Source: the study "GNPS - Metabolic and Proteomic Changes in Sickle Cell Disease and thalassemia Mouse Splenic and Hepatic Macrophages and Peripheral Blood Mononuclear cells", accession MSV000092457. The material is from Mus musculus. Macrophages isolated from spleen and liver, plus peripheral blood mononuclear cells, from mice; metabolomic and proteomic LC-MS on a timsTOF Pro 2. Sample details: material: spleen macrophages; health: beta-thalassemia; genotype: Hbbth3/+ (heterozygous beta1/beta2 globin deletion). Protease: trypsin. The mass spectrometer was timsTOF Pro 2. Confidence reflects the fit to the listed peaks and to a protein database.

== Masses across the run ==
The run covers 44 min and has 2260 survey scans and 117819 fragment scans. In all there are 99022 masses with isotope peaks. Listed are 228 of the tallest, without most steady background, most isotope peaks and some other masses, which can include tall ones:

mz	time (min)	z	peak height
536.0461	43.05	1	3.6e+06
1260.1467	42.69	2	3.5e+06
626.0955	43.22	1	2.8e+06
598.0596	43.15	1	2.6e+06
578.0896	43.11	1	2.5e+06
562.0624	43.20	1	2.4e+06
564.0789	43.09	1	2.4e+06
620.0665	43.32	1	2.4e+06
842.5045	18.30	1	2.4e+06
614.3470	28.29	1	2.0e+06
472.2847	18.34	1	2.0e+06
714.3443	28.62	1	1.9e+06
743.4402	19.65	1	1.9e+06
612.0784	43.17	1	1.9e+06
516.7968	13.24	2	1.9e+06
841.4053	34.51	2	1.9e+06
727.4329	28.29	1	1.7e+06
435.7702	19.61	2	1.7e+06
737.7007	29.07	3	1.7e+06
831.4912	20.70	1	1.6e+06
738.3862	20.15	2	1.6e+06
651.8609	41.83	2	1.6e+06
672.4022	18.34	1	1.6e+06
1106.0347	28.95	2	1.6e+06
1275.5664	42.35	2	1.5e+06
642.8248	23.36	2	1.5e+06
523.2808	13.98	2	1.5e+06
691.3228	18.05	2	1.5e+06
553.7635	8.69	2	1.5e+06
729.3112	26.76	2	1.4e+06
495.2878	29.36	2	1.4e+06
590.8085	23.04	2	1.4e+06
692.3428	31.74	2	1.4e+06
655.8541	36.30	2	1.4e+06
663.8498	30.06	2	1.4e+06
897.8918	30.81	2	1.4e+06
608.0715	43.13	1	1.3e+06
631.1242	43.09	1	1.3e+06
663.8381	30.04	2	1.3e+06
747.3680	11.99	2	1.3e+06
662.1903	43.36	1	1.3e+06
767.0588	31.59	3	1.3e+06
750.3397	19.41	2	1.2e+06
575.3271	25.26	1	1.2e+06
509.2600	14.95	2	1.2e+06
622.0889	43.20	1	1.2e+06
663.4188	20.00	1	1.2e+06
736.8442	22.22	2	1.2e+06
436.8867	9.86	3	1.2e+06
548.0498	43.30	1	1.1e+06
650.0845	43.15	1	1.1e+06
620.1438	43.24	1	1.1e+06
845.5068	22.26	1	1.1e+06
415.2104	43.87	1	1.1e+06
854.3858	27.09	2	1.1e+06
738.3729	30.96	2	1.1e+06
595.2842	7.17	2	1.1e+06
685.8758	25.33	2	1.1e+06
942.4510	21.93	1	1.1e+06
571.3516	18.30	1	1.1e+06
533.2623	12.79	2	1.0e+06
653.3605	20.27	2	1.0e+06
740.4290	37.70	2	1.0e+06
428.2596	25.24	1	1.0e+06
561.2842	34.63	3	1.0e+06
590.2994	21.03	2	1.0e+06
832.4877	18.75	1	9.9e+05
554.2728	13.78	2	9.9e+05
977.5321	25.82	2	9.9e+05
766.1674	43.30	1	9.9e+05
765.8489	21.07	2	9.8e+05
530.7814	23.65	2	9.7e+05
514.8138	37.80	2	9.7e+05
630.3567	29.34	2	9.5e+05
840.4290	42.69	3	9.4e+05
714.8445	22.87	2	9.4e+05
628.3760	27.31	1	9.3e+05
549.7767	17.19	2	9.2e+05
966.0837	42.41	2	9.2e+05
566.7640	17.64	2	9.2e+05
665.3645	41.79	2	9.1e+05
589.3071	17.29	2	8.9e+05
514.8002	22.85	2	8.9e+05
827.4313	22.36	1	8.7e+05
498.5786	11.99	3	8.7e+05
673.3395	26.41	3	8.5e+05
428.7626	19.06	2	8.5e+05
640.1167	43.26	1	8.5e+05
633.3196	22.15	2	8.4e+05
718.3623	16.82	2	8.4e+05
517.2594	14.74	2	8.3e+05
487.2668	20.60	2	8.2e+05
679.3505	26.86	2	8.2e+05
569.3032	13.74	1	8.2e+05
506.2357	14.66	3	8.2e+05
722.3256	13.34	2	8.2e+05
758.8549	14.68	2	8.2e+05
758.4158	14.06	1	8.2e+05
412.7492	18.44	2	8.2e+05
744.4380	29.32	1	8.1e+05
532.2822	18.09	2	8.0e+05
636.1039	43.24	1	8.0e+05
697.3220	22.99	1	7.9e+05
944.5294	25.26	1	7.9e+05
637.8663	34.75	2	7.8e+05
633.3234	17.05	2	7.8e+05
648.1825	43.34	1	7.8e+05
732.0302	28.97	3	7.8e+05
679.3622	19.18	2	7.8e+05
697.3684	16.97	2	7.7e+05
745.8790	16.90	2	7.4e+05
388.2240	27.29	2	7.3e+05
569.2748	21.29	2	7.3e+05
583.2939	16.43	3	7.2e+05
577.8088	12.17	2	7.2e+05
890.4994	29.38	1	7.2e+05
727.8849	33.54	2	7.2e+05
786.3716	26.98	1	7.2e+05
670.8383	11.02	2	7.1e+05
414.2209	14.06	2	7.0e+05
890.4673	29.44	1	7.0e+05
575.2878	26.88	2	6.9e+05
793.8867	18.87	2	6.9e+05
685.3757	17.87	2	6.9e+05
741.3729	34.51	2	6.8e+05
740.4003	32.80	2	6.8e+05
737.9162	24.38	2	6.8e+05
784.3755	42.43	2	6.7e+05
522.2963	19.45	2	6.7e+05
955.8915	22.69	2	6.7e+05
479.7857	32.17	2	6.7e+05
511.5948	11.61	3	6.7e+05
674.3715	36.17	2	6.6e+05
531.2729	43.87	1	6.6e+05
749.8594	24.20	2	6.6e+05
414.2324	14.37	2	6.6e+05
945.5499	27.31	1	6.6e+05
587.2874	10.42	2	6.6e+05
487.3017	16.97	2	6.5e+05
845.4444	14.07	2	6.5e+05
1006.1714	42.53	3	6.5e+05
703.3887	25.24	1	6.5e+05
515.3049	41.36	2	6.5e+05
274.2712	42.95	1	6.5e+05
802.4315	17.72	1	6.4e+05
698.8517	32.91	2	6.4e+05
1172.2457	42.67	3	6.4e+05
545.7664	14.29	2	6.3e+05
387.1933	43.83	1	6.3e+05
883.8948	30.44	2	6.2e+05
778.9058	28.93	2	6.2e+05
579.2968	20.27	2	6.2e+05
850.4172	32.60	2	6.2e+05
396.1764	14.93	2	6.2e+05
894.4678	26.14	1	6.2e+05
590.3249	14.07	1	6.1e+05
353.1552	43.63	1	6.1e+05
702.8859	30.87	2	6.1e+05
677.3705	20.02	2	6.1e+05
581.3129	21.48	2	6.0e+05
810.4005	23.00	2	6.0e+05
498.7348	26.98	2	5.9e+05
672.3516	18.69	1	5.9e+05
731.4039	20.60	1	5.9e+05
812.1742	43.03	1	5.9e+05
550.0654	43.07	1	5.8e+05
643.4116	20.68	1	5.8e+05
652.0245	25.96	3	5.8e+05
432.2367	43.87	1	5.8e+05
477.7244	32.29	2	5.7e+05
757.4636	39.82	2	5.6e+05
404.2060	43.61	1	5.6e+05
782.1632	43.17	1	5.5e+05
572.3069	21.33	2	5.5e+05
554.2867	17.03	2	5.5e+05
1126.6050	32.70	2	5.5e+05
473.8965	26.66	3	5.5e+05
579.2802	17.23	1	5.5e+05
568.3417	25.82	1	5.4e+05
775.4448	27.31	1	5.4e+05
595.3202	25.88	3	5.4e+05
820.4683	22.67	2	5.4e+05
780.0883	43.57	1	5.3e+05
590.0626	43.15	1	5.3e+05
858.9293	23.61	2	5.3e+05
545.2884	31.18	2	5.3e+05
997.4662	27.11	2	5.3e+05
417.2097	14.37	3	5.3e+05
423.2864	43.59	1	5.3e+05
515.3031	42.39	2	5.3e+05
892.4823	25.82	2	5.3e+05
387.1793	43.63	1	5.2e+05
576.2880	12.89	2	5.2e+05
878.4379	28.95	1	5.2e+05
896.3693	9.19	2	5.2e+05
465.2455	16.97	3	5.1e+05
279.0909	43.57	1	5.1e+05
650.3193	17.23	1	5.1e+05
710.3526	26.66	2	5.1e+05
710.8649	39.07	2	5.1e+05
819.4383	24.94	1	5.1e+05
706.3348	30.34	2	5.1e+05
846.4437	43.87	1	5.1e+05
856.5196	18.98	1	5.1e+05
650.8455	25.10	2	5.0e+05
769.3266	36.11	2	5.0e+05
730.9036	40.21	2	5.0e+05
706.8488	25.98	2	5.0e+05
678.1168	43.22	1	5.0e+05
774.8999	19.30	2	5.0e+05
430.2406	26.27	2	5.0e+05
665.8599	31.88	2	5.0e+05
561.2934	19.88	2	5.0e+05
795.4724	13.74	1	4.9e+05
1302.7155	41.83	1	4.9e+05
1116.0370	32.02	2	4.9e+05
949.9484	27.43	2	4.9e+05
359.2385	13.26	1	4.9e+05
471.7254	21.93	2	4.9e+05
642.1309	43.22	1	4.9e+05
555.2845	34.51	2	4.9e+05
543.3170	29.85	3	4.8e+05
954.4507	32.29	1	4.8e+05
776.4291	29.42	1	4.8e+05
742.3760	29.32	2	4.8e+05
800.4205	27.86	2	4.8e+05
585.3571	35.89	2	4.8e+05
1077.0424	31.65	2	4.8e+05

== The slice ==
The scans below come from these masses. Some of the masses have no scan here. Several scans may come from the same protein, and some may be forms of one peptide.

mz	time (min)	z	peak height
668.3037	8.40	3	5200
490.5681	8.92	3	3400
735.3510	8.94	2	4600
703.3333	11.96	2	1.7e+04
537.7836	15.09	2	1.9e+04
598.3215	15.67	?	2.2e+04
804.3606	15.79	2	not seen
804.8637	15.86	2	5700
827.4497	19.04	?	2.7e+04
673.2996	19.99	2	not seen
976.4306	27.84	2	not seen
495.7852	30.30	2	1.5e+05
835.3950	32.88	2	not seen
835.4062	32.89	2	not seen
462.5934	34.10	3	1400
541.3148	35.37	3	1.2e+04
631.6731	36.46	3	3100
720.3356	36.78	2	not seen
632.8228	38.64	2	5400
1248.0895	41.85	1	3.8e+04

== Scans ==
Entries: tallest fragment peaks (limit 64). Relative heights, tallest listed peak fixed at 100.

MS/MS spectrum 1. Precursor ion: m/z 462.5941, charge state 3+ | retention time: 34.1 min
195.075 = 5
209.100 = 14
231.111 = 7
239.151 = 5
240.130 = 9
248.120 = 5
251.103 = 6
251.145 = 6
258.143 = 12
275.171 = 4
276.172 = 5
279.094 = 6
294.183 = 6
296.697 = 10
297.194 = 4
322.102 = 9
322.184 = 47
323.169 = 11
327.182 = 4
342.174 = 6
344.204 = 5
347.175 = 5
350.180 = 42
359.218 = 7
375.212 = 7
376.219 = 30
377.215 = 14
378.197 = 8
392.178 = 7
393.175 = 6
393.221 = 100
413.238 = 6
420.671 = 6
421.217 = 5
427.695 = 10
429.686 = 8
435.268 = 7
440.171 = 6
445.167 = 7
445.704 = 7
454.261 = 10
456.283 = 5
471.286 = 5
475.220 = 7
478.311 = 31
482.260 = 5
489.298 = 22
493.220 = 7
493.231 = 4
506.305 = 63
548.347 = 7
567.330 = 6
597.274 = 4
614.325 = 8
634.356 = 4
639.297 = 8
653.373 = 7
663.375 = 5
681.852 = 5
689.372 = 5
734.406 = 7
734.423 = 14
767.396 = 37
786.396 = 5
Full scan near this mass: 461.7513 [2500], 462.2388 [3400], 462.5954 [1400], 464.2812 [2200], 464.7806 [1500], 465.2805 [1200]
Fragment assignments:
275.171	y2 +QK
376.219	y3 +T
489.298	y4 +L
767.396	y6 +DY
209.100	b2 +AH
322.184	b3 +L
393.221	b4 +A
506.305	b5 +L
734.423	b7 +ID
258.143	y2-NH3
471.286	y4-H2O
634.356	y5-H2O
375.212	b4-H2O
478.311	a5
251.103	int. DY-CO
279.094	int. DY
378.197	int. YLT
392.178	int. IDY
413.238	int. ALID
435.268	int. HLAL
Candidate sequences:
* AHLALIDYLTQK [0.99]

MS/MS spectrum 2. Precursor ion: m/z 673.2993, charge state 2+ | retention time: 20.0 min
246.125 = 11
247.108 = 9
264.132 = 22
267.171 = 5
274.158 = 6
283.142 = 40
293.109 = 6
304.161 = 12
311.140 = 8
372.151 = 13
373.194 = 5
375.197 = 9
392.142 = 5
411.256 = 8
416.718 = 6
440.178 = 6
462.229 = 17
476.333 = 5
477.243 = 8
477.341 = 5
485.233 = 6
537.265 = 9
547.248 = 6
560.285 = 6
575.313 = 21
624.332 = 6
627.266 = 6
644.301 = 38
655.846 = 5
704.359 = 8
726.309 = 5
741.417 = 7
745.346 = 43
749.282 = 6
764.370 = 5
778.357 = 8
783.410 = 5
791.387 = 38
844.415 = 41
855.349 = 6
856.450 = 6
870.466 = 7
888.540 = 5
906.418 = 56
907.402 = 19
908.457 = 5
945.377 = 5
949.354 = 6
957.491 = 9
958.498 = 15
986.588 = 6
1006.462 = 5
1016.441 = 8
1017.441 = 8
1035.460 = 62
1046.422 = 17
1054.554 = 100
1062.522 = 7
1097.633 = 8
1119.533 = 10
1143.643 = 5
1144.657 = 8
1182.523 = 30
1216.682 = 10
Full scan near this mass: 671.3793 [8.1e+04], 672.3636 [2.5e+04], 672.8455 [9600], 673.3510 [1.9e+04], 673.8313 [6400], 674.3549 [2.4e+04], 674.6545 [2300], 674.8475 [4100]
Fragment assignments:
375.197	y3 +EAR
462.229	y4 +S
575.313	y5 +I
704.359	y6 +E
791.387	y7 +S
906.418	y8 +D
1035.460	y9 +E
1182.523	y10 +F
311.140	b2 +YF
440.178	b3 +E
1017.441	y9-H2O
283.142	a2
392.142	int. FED
Candidate sequences:
* YFEDSEISEAR [0.99]
Probably mixed in: QYPLVTPNEER [z=2] - y2 304.161, y4 547.248, y5 644.301, y6 745.346, y7 844.415, y8 957.491, y9 1054.554

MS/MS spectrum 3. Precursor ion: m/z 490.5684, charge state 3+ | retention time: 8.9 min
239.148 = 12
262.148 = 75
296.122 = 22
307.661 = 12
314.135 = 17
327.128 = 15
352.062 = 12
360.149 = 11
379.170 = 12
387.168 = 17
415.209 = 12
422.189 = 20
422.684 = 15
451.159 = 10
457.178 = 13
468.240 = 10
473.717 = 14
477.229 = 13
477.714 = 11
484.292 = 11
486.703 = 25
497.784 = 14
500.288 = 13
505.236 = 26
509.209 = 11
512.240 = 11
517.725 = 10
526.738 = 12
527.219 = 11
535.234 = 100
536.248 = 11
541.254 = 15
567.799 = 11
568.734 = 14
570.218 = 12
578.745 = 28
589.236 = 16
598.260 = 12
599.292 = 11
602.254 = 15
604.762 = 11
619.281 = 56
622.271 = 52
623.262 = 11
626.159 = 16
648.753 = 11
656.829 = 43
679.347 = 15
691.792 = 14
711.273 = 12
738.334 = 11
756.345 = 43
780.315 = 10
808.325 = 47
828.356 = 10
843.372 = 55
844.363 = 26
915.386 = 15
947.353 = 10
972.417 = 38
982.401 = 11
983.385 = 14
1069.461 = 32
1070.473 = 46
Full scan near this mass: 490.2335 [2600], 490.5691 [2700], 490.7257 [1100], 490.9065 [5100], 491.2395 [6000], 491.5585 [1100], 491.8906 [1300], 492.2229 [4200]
Fragment assignments:
262.148	y2 +SR
505.236	y4 +QD
619.281	y5 +N
756.345	y6 +H
843.372	y7 +S
422.189	y7++
972.417	y8 +E
486.703	y8++
1069.461	y9 +P
535.234	y9++
578.745	y10++ +S
622.271	y11++ +S
360.149	y3-NH3
602.254	y5-NH3
738.334	y6-H2O
477.714	y8-H2O++
296.122	int. SPE-H2O
314.135	int. SPE
Candidate sequences:
* LISSPESHNQDSR [0.99]

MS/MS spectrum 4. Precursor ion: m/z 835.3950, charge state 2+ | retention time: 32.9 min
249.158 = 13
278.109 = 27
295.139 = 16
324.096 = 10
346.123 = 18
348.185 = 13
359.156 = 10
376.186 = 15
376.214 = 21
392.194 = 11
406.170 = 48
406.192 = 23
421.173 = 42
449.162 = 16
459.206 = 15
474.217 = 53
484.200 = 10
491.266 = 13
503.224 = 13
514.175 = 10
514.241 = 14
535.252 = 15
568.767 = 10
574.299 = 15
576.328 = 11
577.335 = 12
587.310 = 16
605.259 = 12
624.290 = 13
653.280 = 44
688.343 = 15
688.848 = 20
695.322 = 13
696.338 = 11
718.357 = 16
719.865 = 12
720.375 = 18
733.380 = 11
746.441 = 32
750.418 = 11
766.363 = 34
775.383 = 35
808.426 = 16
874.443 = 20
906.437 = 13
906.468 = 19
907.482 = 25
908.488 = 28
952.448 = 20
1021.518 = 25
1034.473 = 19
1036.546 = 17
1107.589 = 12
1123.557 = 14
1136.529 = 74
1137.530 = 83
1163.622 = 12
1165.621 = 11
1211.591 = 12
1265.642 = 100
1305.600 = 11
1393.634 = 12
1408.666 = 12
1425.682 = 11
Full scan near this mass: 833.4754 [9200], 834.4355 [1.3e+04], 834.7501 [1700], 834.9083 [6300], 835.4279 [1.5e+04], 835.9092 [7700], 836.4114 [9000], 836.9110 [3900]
Fragment assignments:
653.280	y5
766.363	y6 +I
952.448	y7 +W
1136.529	y9 +PS
568.767	y9++
1393.634	y11 +EQ
406.192	b3 +LYE
624.290	y10-NH3++
249.158	a2
1137.530	y9 isotope
Candidate sequences:
* LYEQPSWIFC[Carbamidomethyl]NGR [0.99]
Probably mixed in: YNQPFFVTSLPDDK [z=2] - b3 406.170, y4 474.217, b4 503.224, y7 775.383, y9 1021.518, y11 1265.642

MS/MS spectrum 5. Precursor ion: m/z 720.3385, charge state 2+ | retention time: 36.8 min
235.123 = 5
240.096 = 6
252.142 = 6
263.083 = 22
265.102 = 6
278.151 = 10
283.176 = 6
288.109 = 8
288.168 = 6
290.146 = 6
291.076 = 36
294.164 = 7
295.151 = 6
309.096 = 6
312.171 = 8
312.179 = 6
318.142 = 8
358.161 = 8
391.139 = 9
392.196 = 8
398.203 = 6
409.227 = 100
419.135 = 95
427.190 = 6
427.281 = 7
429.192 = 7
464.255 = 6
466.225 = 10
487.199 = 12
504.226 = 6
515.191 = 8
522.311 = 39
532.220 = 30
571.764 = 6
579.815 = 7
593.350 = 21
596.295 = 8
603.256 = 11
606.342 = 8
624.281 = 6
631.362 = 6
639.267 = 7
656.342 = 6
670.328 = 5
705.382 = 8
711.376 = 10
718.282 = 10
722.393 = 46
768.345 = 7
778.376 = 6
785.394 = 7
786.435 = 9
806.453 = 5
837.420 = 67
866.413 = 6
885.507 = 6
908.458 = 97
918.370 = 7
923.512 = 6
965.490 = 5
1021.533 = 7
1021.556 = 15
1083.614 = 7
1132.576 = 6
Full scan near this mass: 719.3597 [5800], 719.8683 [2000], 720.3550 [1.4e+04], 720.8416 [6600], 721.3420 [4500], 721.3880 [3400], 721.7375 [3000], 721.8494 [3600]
Fragment assignments:
312.179	y2 +HR
409.227	y3 +P
522.311	y4 +L
593.350	y5 +A
722.393	y6 +E
837.420	y7 +D
908.458	y8 +A
1021.533	y9 +L
291.076	b2 +C[Pyro-carbamidomethyl]F
419.135	b3 +Q
532.220	b4 +L
603.256	b5 +A
718.282	b6 +D
918.370	b8 +EA
294.164	y2-H2O
295.151	y2-NH3
392.196	y3-NH3
1132.576	y10-NH3
515.191	b4-NH3
624.281	b11-H2O++
263.083	a2
391.139	a3
504.226	a4
Candidate sequences:
* C[Pyro-carbamidomethyl]FQLADEALPHR [0.75]
* none of these [0.25]

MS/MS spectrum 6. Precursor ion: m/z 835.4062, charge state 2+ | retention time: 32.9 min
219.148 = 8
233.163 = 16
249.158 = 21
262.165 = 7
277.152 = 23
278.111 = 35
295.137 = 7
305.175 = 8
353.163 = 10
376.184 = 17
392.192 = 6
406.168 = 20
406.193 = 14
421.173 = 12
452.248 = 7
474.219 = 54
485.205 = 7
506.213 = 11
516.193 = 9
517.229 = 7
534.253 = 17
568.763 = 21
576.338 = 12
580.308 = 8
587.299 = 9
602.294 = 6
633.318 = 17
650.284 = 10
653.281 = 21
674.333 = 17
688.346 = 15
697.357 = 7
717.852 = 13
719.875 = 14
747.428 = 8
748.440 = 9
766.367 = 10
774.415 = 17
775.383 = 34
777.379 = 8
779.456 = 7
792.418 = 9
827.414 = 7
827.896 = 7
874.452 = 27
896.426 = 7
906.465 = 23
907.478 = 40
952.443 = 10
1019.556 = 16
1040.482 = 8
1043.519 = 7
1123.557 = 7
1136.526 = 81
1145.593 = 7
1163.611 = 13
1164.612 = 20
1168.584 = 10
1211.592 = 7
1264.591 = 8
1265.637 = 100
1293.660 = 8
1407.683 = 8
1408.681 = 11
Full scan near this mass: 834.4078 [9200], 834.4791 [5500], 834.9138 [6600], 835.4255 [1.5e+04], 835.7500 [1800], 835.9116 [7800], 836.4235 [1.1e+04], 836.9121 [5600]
The same precursor as scan 4 and at about the same time. The peaks in common include that scan's b3, y5, y6, y7, y9 and y9++.
Fragment assignments:
506.213	y4
653.281	y5 +F
766.367	y6 +I
952.443	y7 +W
1136.526	y9 +PS
568.763	y9++
1264.591	y10 +Q
277.152	b2 +LY
406.193	b3 +E
534.253	b4 +Q
517.229	b4-NH3
249.158	a2
421.173	int. YEQ
Candidate sequences:
* LYEQPSWIFC[Carbamidomethyl]NGR [0.90]
Probably mixed in: YNQPFFVTSLPDDK [z=2] - b2 278.111, b3 406.168, y4 474.219, y5 587.299, y6 674.333, y7 775.383, y8 874.452, b7 896.426, y10 1168.584, y11 1265.637

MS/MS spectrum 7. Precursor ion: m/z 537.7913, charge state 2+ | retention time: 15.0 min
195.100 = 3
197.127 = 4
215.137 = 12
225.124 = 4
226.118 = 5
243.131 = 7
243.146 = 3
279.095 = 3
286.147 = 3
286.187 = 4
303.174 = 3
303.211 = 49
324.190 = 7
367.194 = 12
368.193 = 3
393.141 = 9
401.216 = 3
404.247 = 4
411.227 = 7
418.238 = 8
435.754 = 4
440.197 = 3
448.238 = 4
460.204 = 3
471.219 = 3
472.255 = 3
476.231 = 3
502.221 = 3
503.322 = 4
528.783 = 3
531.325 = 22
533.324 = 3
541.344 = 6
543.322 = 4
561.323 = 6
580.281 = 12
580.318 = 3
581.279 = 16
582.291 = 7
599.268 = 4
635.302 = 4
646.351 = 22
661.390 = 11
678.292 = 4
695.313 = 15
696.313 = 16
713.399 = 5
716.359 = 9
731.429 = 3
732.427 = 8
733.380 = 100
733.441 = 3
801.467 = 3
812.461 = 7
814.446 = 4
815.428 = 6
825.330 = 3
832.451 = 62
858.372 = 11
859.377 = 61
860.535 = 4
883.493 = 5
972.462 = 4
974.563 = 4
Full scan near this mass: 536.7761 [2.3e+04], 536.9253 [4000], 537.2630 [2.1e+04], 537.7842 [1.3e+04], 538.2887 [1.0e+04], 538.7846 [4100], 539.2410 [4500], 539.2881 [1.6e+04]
Fragment assignments:
303.211	y2 +KR
418.238	y3 +D
531.325	y4 +L
646.351	y5 +D
733.380	y6 +S
367.194	y6++
832.451	y7 +V
243.131	b2 +EL
286.187	y2-NH3
401.216	y3-NH3
716.359	y6-NH3
814.446	y7-H2O
815.428	y7-NH3
225.124	b2-H2O
324.190	b3-H2O
411.227	b4-H2O
215.137	a2
528.783	precursor-H2O++
Candidate sequences:
* ELVSDLDKR [0.99]

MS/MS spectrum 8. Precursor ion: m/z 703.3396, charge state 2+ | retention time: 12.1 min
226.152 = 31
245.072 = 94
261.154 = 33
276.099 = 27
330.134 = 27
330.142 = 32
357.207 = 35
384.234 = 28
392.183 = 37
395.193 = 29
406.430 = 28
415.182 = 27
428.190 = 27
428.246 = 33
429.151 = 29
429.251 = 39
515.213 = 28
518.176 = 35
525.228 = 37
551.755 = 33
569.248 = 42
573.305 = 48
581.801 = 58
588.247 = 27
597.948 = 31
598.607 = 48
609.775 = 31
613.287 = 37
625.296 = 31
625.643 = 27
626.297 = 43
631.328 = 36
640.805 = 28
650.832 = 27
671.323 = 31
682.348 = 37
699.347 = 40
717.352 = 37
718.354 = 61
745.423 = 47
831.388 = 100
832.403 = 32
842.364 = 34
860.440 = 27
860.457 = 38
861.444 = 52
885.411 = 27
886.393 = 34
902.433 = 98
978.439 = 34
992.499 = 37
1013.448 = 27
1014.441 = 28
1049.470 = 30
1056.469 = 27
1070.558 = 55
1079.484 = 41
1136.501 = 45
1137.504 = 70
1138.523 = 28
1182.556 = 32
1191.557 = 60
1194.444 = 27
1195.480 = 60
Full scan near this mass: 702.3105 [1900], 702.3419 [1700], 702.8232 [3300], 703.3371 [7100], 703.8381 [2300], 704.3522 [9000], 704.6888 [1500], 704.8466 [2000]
Fragment assignments:
261.154	y2 +NK
573.305	y5 +PNT
717.352	y7 +SG
831.388	y8 +N
902.433	y9 +A
1049.470	y10 +M[Oxidation]
525.228	y10++
1136.501	y11 +S
625.296	y12++ +L
357.207	b4
613.287	y6-NH3
699.347	y7-H2O
885.411	y9-NH3
671.323	b7-H2O
330.142	int. NTN
Candidate sequences:
* GVLSM[Oxidation]ANSGPNTNK [0.99]

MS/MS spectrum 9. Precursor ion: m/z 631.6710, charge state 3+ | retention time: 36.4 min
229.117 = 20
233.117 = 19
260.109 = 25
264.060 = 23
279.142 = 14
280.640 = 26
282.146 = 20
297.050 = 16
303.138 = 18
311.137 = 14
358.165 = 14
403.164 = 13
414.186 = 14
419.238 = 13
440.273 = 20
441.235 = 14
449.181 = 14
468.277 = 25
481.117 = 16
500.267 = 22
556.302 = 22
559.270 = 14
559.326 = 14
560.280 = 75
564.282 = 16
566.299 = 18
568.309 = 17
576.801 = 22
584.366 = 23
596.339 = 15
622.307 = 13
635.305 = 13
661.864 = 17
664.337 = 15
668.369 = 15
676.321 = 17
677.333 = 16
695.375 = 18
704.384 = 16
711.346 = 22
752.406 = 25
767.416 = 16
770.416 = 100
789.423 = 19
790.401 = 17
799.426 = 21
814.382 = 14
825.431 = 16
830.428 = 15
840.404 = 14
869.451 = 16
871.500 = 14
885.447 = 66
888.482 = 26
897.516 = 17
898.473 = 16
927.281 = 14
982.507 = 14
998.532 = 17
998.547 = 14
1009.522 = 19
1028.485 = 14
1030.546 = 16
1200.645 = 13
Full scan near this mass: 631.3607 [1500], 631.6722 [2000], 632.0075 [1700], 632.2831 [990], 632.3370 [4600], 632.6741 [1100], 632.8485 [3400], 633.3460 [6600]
Fragment assignments:
560.280	y4
280.640	y4++
770.416	y6 +PI
885.447	y7 +D
998.532	y8 +I
556.302	y9++ +L
668.369	b7
752.406	y6-H2O
888.482	y16-H2O++
282.146	b3-H2O
Candidate sequences:
* VAETGPLNLIDPIHEFK [0.90]

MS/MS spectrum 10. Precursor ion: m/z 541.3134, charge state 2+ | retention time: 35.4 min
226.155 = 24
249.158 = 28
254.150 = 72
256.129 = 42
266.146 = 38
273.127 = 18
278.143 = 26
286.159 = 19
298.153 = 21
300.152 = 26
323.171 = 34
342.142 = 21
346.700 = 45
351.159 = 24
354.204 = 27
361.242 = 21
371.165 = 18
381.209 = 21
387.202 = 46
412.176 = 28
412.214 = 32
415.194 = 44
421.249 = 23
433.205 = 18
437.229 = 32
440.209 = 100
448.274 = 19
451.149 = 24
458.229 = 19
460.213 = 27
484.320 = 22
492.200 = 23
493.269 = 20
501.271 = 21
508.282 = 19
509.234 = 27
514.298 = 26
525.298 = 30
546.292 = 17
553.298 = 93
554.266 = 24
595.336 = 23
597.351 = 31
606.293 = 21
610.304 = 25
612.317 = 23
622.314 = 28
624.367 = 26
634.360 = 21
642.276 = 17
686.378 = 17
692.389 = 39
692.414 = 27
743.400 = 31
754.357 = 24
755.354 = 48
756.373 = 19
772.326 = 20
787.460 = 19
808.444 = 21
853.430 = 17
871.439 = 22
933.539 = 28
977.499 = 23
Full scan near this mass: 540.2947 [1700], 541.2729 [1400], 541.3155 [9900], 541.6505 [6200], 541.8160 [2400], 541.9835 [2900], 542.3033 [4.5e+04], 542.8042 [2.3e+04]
Fragment assignments:
361.242	y3 +TLK
448.274	y4 +S
595.336	y5 +F
692.389	y6 +P
346.700	y6++
634.360	b5
787.460	y7-H2O
249.158	a2
Candidate sequences:
* YILPFSTLK [0.90]

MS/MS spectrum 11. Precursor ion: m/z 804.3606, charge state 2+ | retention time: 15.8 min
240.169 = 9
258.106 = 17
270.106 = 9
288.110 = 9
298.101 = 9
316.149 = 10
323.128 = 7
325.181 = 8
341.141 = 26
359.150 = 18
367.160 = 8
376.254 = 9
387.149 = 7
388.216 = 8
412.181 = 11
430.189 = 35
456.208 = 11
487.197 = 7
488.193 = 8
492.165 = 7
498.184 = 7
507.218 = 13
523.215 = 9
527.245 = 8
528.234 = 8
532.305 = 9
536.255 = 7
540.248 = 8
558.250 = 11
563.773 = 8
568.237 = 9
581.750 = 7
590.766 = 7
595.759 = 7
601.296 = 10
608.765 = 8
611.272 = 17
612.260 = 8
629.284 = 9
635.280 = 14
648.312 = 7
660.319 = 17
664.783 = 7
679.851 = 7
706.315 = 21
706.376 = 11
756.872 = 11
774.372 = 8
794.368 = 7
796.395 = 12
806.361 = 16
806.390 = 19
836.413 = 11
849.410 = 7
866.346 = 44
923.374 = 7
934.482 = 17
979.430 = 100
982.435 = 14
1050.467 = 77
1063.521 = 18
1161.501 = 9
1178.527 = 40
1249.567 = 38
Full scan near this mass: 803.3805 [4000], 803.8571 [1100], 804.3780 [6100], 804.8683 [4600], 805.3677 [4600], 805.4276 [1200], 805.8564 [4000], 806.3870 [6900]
Fragment assignments:
507.218	y4
635.280	y5 +Q
706.315	y6 +A
866.346	y7 +C[Carbamidomethyl]
979.430	y8 +L
1050.467	y9 +A
1178.527	y10 +Q
1249.567	y11 +A
359.150	b4
430.189	b5 +A
558.250	b6 +Q
629.284	b7 +A
1161.501	y10-NH3
270.106	b3-H2O
341.141	b4-H2O
412.181	b5-H2O
611.272	b7-H2O
612.260	b7-NH3
601.296	a7
Candidate sequences:
* ADTAAQALC[Carbamidomethyl]AQC[Carbamidomethyl]AEK [0.99]

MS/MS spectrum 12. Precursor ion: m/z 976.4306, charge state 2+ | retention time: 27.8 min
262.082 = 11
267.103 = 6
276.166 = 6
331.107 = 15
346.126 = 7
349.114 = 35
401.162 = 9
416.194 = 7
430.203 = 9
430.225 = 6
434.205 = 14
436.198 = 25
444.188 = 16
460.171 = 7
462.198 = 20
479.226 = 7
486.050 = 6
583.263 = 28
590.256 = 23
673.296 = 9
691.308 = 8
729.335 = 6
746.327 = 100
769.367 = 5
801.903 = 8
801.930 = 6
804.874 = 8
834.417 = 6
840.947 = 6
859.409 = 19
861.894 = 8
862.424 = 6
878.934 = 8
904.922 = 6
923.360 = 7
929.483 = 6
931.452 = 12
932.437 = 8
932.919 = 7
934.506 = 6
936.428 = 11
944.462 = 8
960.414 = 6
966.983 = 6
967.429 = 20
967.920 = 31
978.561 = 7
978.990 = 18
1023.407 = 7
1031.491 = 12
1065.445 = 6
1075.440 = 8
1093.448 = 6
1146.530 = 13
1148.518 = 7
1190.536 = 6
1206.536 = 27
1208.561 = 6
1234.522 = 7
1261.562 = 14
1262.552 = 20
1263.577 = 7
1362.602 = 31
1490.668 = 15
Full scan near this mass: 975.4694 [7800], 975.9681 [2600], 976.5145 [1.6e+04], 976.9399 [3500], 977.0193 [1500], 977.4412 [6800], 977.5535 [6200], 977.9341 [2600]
Fragment assignments:
859.409	y6
1031.491	y8 +TA
1146.530	y9 +D
1261.562	y10 +D
1362.602	y11 +T
1490.668	y12 +Q
262.082	b2 +M[Oxidation]N
349.114	b3 +S
462.198	b4 +L
590.256	b5 +Q
691.308	b6 +T
1093.448	b10
331.107	b3-H2O
444.188	b4-H2O
673.296	b6-H2O
1075.440	b10-H2O
434.205	a4
1065.445	a10
967.429	precursor-H2O++
967.920	precursor-NH3++
430.225	int. SLQT
Candidate sequences:
* M[Oxidation]NSLQTDDTAVYYC[Carbamidomethyl]VR [0.99]

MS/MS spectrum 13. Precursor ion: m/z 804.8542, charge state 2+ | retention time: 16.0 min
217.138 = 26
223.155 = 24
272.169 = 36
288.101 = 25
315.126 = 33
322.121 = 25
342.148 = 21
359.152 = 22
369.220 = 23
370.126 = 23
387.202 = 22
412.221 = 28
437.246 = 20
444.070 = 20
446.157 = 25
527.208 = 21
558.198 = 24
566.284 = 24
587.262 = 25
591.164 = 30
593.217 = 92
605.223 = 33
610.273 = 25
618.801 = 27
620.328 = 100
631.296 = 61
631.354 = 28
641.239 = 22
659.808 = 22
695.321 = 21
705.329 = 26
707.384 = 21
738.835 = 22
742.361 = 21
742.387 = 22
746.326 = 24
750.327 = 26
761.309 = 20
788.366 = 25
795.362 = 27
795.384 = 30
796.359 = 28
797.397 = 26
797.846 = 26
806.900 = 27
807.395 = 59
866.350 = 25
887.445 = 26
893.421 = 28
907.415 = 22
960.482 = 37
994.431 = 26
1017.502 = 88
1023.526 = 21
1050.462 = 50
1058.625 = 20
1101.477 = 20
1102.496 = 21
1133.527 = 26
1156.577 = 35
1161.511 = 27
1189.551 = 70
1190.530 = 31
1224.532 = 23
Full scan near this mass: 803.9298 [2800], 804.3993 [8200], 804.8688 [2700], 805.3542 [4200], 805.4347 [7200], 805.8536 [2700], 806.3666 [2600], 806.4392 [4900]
Fragment assignments: none
Candidate sequences: unassigned

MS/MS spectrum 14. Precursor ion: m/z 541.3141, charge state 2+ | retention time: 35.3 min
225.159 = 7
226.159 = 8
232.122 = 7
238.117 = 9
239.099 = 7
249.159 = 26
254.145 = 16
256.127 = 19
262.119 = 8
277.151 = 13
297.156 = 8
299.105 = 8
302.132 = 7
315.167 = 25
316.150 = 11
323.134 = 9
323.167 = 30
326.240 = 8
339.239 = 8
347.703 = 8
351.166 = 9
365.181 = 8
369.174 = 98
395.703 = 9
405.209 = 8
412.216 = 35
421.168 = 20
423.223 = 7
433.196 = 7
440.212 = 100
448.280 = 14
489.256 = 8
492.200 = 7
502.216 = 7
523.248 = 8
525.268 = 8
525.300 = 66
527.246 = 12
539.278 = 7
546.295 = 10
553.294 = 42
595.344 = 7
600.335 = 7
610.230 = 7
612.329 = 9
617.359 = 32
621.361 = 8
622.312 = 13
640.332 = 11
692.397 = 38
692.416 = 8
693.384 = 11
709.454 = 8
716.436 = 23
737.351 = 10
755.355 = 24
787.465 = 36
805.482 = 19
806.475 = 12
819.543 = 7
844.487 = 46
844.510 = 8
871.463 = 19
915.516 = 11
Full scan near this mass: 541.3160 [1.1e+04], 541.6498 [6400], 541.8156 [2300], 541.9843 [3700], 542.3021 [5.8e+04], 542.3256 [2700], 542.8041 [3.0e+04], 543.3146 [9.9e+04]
The same precursor as scan 10 and at about the same time. Shared peaks include that scan's y4, y5 and y6.
Fragment assignments:
448.280	y4
595.344	y5 +F
692.397	y6 +P
805.482	y7 +L
277.151	b2 +YI
787.465	y7-H2O
249.159	a2
Candidate sequences:
* YILPFSTLK [0.90]

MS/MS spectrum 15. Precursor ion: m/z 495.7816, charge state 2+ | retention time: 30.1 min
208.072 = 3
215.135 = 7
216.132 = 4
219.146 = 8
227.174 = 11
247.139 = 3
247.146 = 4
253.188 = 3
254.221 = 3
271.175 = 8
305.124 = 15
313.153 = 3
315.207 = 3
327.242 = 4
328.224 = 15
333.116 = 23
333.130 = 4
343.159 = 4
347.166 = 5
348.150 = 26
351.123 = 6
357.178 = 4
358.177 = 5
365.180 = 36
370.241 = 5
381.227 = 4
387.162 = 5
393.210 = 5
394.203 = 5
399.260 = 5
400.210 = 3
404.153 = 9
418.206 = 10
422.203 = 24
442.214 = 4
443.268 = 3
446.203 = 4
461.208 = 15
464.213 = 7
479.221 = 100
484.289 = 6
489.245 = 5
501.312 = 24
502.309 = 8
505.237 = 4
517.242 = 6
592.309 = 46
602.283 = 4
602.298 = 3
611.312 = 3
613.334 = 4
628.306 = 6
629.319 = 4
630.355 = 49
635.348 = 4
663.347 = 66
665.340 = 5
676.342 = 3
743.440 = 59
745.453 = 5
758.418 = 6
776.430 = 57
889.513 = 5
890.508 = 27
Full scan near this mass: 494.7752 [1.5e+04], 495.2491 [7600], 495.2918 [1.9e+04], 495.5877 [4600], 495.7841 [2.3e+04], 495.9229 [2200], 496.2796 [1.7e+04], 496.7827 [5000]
Fragment assignments:
663.347	y6
776.430	y7 +L
889.513	y8 +L
215.135	b2 +TL
328.224	b3 +L
630.355	b6 +NST
758.418	y7-H2O
Candidate sequences:
* TLLNSTVSR [0.90]

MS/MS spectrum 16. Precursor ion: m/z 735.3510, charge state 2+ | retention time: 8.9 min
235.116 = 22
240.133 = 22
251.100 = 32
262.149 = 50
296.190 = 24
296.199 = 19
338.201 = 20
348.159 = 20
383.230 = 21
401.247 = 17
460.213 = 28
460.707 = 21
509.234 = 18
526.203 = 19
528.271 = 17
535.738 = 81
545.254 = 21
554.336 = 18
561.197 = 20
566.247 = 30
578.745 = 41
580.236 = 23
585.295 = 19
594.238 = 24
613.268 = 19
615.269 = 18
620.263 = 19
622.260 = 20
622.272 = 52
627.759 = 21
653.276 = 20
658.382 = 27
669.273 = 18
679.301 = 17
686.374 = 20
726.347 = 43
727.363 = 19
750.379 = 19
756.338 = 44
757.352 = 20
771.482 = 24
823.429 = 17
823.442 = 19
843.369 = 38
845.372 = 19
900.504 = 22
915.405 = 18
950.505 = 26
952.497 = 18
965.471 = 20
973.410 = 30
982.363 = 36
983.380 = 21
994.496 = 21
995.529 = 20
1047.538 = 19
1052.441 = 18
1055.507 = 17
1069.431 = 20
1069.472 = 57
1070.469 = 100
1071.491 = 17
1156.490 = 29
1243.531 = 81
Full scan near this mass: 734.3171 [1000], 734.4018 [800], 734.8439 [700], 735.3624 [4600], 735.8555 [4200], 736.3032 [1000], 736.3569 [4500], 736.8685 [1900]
Same neutral mass as scan 3, in a different charge state and at about the same time. Shared peaks include scan 3's y2, y6, y7, y9, y10++ and y11++.
Fragment assignments:
262.149	y2 +SR
756.338	y6
843.369	y7 +S
1069.472	y9 +PE
1156.490	y10 +S
578.745	y10++
1243.531	y11 +S
622.272	y11++
401.247	b4
965.471	b9
1052.441	y9-NH3
613.268	y11-H2O++
296.199	b3-H2O
383.230	b4-H2O
726.347	precursor-H2O++
Candidate sequences:
* LISSPESHNQDSR [0.99]

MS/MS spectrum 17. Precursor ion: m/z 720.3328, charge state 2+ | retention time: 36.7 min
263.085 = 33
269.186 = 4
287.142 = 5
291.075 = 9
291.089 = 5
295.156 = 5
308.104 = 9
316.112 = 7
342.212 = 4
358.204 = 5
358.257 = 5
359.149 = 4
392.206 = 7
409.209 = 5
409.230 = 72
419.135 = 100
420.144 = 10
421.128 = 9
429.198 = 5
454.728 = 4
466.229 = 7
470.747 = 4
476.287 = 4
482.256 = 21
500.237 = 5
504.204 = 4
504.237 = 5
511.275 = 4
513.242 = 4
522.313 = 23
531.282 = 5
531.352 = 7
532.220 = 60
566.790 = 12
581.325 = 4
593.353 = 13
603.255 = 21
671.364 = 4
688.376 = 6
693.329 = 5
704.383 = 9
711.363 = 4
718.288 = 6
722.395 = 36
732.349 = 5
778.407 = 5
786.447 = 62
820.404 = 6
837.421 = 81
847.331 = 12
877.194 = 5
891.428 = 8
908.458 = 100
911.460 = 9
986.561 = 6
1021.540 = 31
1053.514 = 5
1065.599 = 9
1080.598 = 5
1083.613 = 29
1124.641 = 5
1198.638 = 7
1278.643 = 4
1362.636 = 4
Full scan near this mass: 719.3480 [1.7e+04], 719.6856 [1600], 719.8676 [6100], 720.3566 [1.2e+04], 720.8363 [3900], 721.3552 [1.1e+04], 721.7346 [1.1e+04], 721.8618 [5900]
Fragment assignments:
409.230	y3 +PHR
522.313	y4 +L
593.353	y5 +A
722.395	y6 +E
837.421	y7 +D
908.458	y8 +A
454.728	y8++
1021.540	y9 +L
511.275	y9++
566.790	y10++ +Q[Ammonia-loss]
308.104	b2 +C[Carbamidomethyl]F
419.135	b3 +Q[Ammonia-loss]
532.220	b4 +L
603.255	b5 +A
718.288	b6 +D
847.331	b7 +E
295.156	y2-NH3
392.206	y3-NH3
704.383	y6-H2O
820.404	y7-NH3
891.428	y8-NH3
316.112	int. ADE
429.198	int. LADE
Candidate sequences:
* C[Carbamidomethyl]FQ[Ammonia-loss]LADEALPHR [0.75]
* none of these [0.25]

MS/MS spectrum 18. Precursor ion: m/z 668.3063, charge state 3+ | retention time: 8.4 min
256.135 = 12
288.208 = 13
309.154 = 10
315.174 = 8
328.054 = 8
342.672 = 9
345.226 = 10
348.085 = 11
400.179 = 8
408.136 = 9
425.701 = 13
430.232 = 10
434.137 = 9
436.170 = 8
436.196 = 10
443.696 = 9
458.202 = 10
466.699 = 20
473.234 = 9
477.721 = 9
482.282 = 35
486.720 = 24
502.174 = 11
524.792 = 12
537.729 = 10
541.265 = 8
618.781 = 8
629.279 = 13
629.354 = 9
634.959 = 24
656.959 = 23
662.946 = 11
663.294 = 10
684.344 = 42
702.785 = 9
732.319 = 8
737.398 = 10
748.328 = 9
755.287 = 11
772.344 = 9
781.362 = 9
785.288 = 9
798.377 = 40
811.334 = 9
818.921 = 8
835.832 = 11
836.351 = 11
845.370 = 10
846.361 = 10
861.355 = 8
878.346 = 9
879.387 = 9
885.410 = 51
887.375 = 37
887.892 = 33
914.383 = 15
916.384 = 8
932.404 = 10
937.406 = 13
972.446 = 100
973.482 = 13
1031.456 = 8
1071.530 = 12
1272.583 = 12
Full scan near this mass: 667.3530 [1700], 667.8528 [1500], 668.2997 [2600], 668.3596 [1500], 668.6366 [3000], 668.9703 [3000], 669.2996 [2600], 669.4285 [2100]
Fragment assignments:
288.208	y2 +LR
345.226	y3 +G
482.282	y4 +H
684.344	y6 +SD
342.672	y6++
798.377	y7 +N
885.410	y8 +S
972.446	y9 +S
486.720	y9++
1071.530	y10 +V
1272.583	y12 +NS
887.375	y16++
473.234	b4
845.370	b7 +EEN
932.404	b8 +S
466.699	b8++
1031.456	b9 +V
781.362	y7-NH3
477.721	y9-H2O++
914.383	b8-H2O
502.174	int. NEEE
Candidate sequences:
* TKNEEENSVSSNSDHGLR [0.99]

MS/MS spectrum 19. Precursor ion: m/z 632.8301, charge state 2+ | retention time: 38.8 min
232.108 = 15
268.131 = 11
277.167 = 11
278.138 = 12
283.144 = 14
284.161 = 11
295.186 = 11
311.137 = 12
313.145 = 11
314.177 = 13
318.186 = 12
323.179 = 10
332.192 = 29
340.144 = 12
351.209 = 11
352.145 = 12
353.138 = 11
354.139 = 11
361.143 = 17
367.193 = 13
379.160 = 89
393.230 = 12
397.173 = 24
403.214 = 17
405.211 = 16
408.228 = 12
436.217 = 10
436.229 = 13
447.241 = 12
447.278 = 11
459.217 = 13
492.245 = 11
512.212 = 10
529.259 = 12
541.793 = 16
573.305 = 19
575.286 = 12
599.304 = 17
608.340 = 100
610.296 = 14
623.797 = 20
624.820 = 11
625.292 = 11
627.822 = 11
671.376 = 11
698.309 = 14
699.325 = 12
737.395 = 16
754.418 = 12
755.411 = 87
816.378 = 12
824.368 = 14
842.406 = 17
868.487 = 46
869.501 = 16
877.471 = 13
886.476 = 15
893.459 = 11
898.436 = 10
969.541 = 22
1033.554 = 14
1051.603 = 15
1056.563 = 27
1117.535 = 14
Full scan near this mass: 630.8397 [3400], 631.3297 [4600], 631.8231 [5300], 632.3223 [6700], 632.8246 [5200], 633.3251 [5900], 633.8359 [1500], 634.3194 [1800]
Fragment assignments:
332.192	y3 +GQK
608.340	y5 +YL
755.411	y6 +F
868.487	y7 +L
969.541	y8 +T
1056.563	y9 +S
397.173	b4
379.160	b4-H2O
492.245	b5-H2O
268.131	a3
Candidate sequences:
* [Gln->pyro-Glu]-QPSTLFYLGQK [0.99]

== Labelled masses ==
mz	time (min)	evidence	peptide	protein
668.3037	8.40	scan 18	TKNEEENSVSSNSDHGLR	Samd9l
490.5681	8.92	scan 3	LISSPESHNQDSR	Samd9l
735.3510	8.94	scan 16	LISSPESHNQDSR	Samd9l
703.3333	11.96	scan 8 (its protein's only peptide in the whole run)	GVLSM[Oxidation]ANSGPNTNK	Ppil2 (rests on one peptide)
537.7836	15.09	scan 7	ELVSDLDKR	Serpina3n
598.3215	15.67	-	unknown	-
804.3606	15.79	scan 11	ADTAAQALC[Carbamidomethyl]AQC[Carbamidomethyl]AEK	Rin3
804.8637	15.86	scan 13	unknown	-
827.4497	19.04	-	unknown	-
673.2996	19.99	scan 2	YFEDSEISEAR	Samd9l
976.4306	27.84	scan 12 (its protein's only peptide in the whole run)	M[Oxidation]NSLQTDDTAVYYC[Carbamidomethyl]VR	IgA heavy chain variable region (K7U6C3) (rests on one peptide)
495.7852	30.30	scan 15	TLLNSTVSR	Vti1b
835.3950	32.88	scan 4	LYEQPSWIFC[Carbamidomethyl]NGR	Samd9l
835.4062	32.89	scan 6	LYEQPSWIFC[Carbamidomethyl]NGR	Samd9l
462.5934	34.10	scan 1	AHLALIDYLTQK	Vps39
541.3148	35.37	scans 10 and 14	YILPFSTLK	Samd9l
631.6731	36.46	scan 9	VAETGPLNLIDPIHEFK	Samd9l
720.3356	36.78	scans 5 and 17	C[Carbamidomethyl]FQ[Ammonia-loss]LADEALPHR (uncertain)	Rin3, if the peptide is right
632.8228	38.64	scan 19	[Gln->pyro-Glu]-QPSTLFYLGQK	Samd9l
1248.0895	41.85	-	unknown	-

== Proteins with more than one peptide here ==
- Scans 2, 3, 4, 6, 9, 10, 14, 16, 18 and 19: 7 peptides of Sterile alpha motif domain-containing protein 9-like (Samd9l, Q69Z37). These scans cover residues 75-87, 103-120, 180-196, 267-277, 483-495, 1376-1384 and 1448-1458 of its 1561 residues.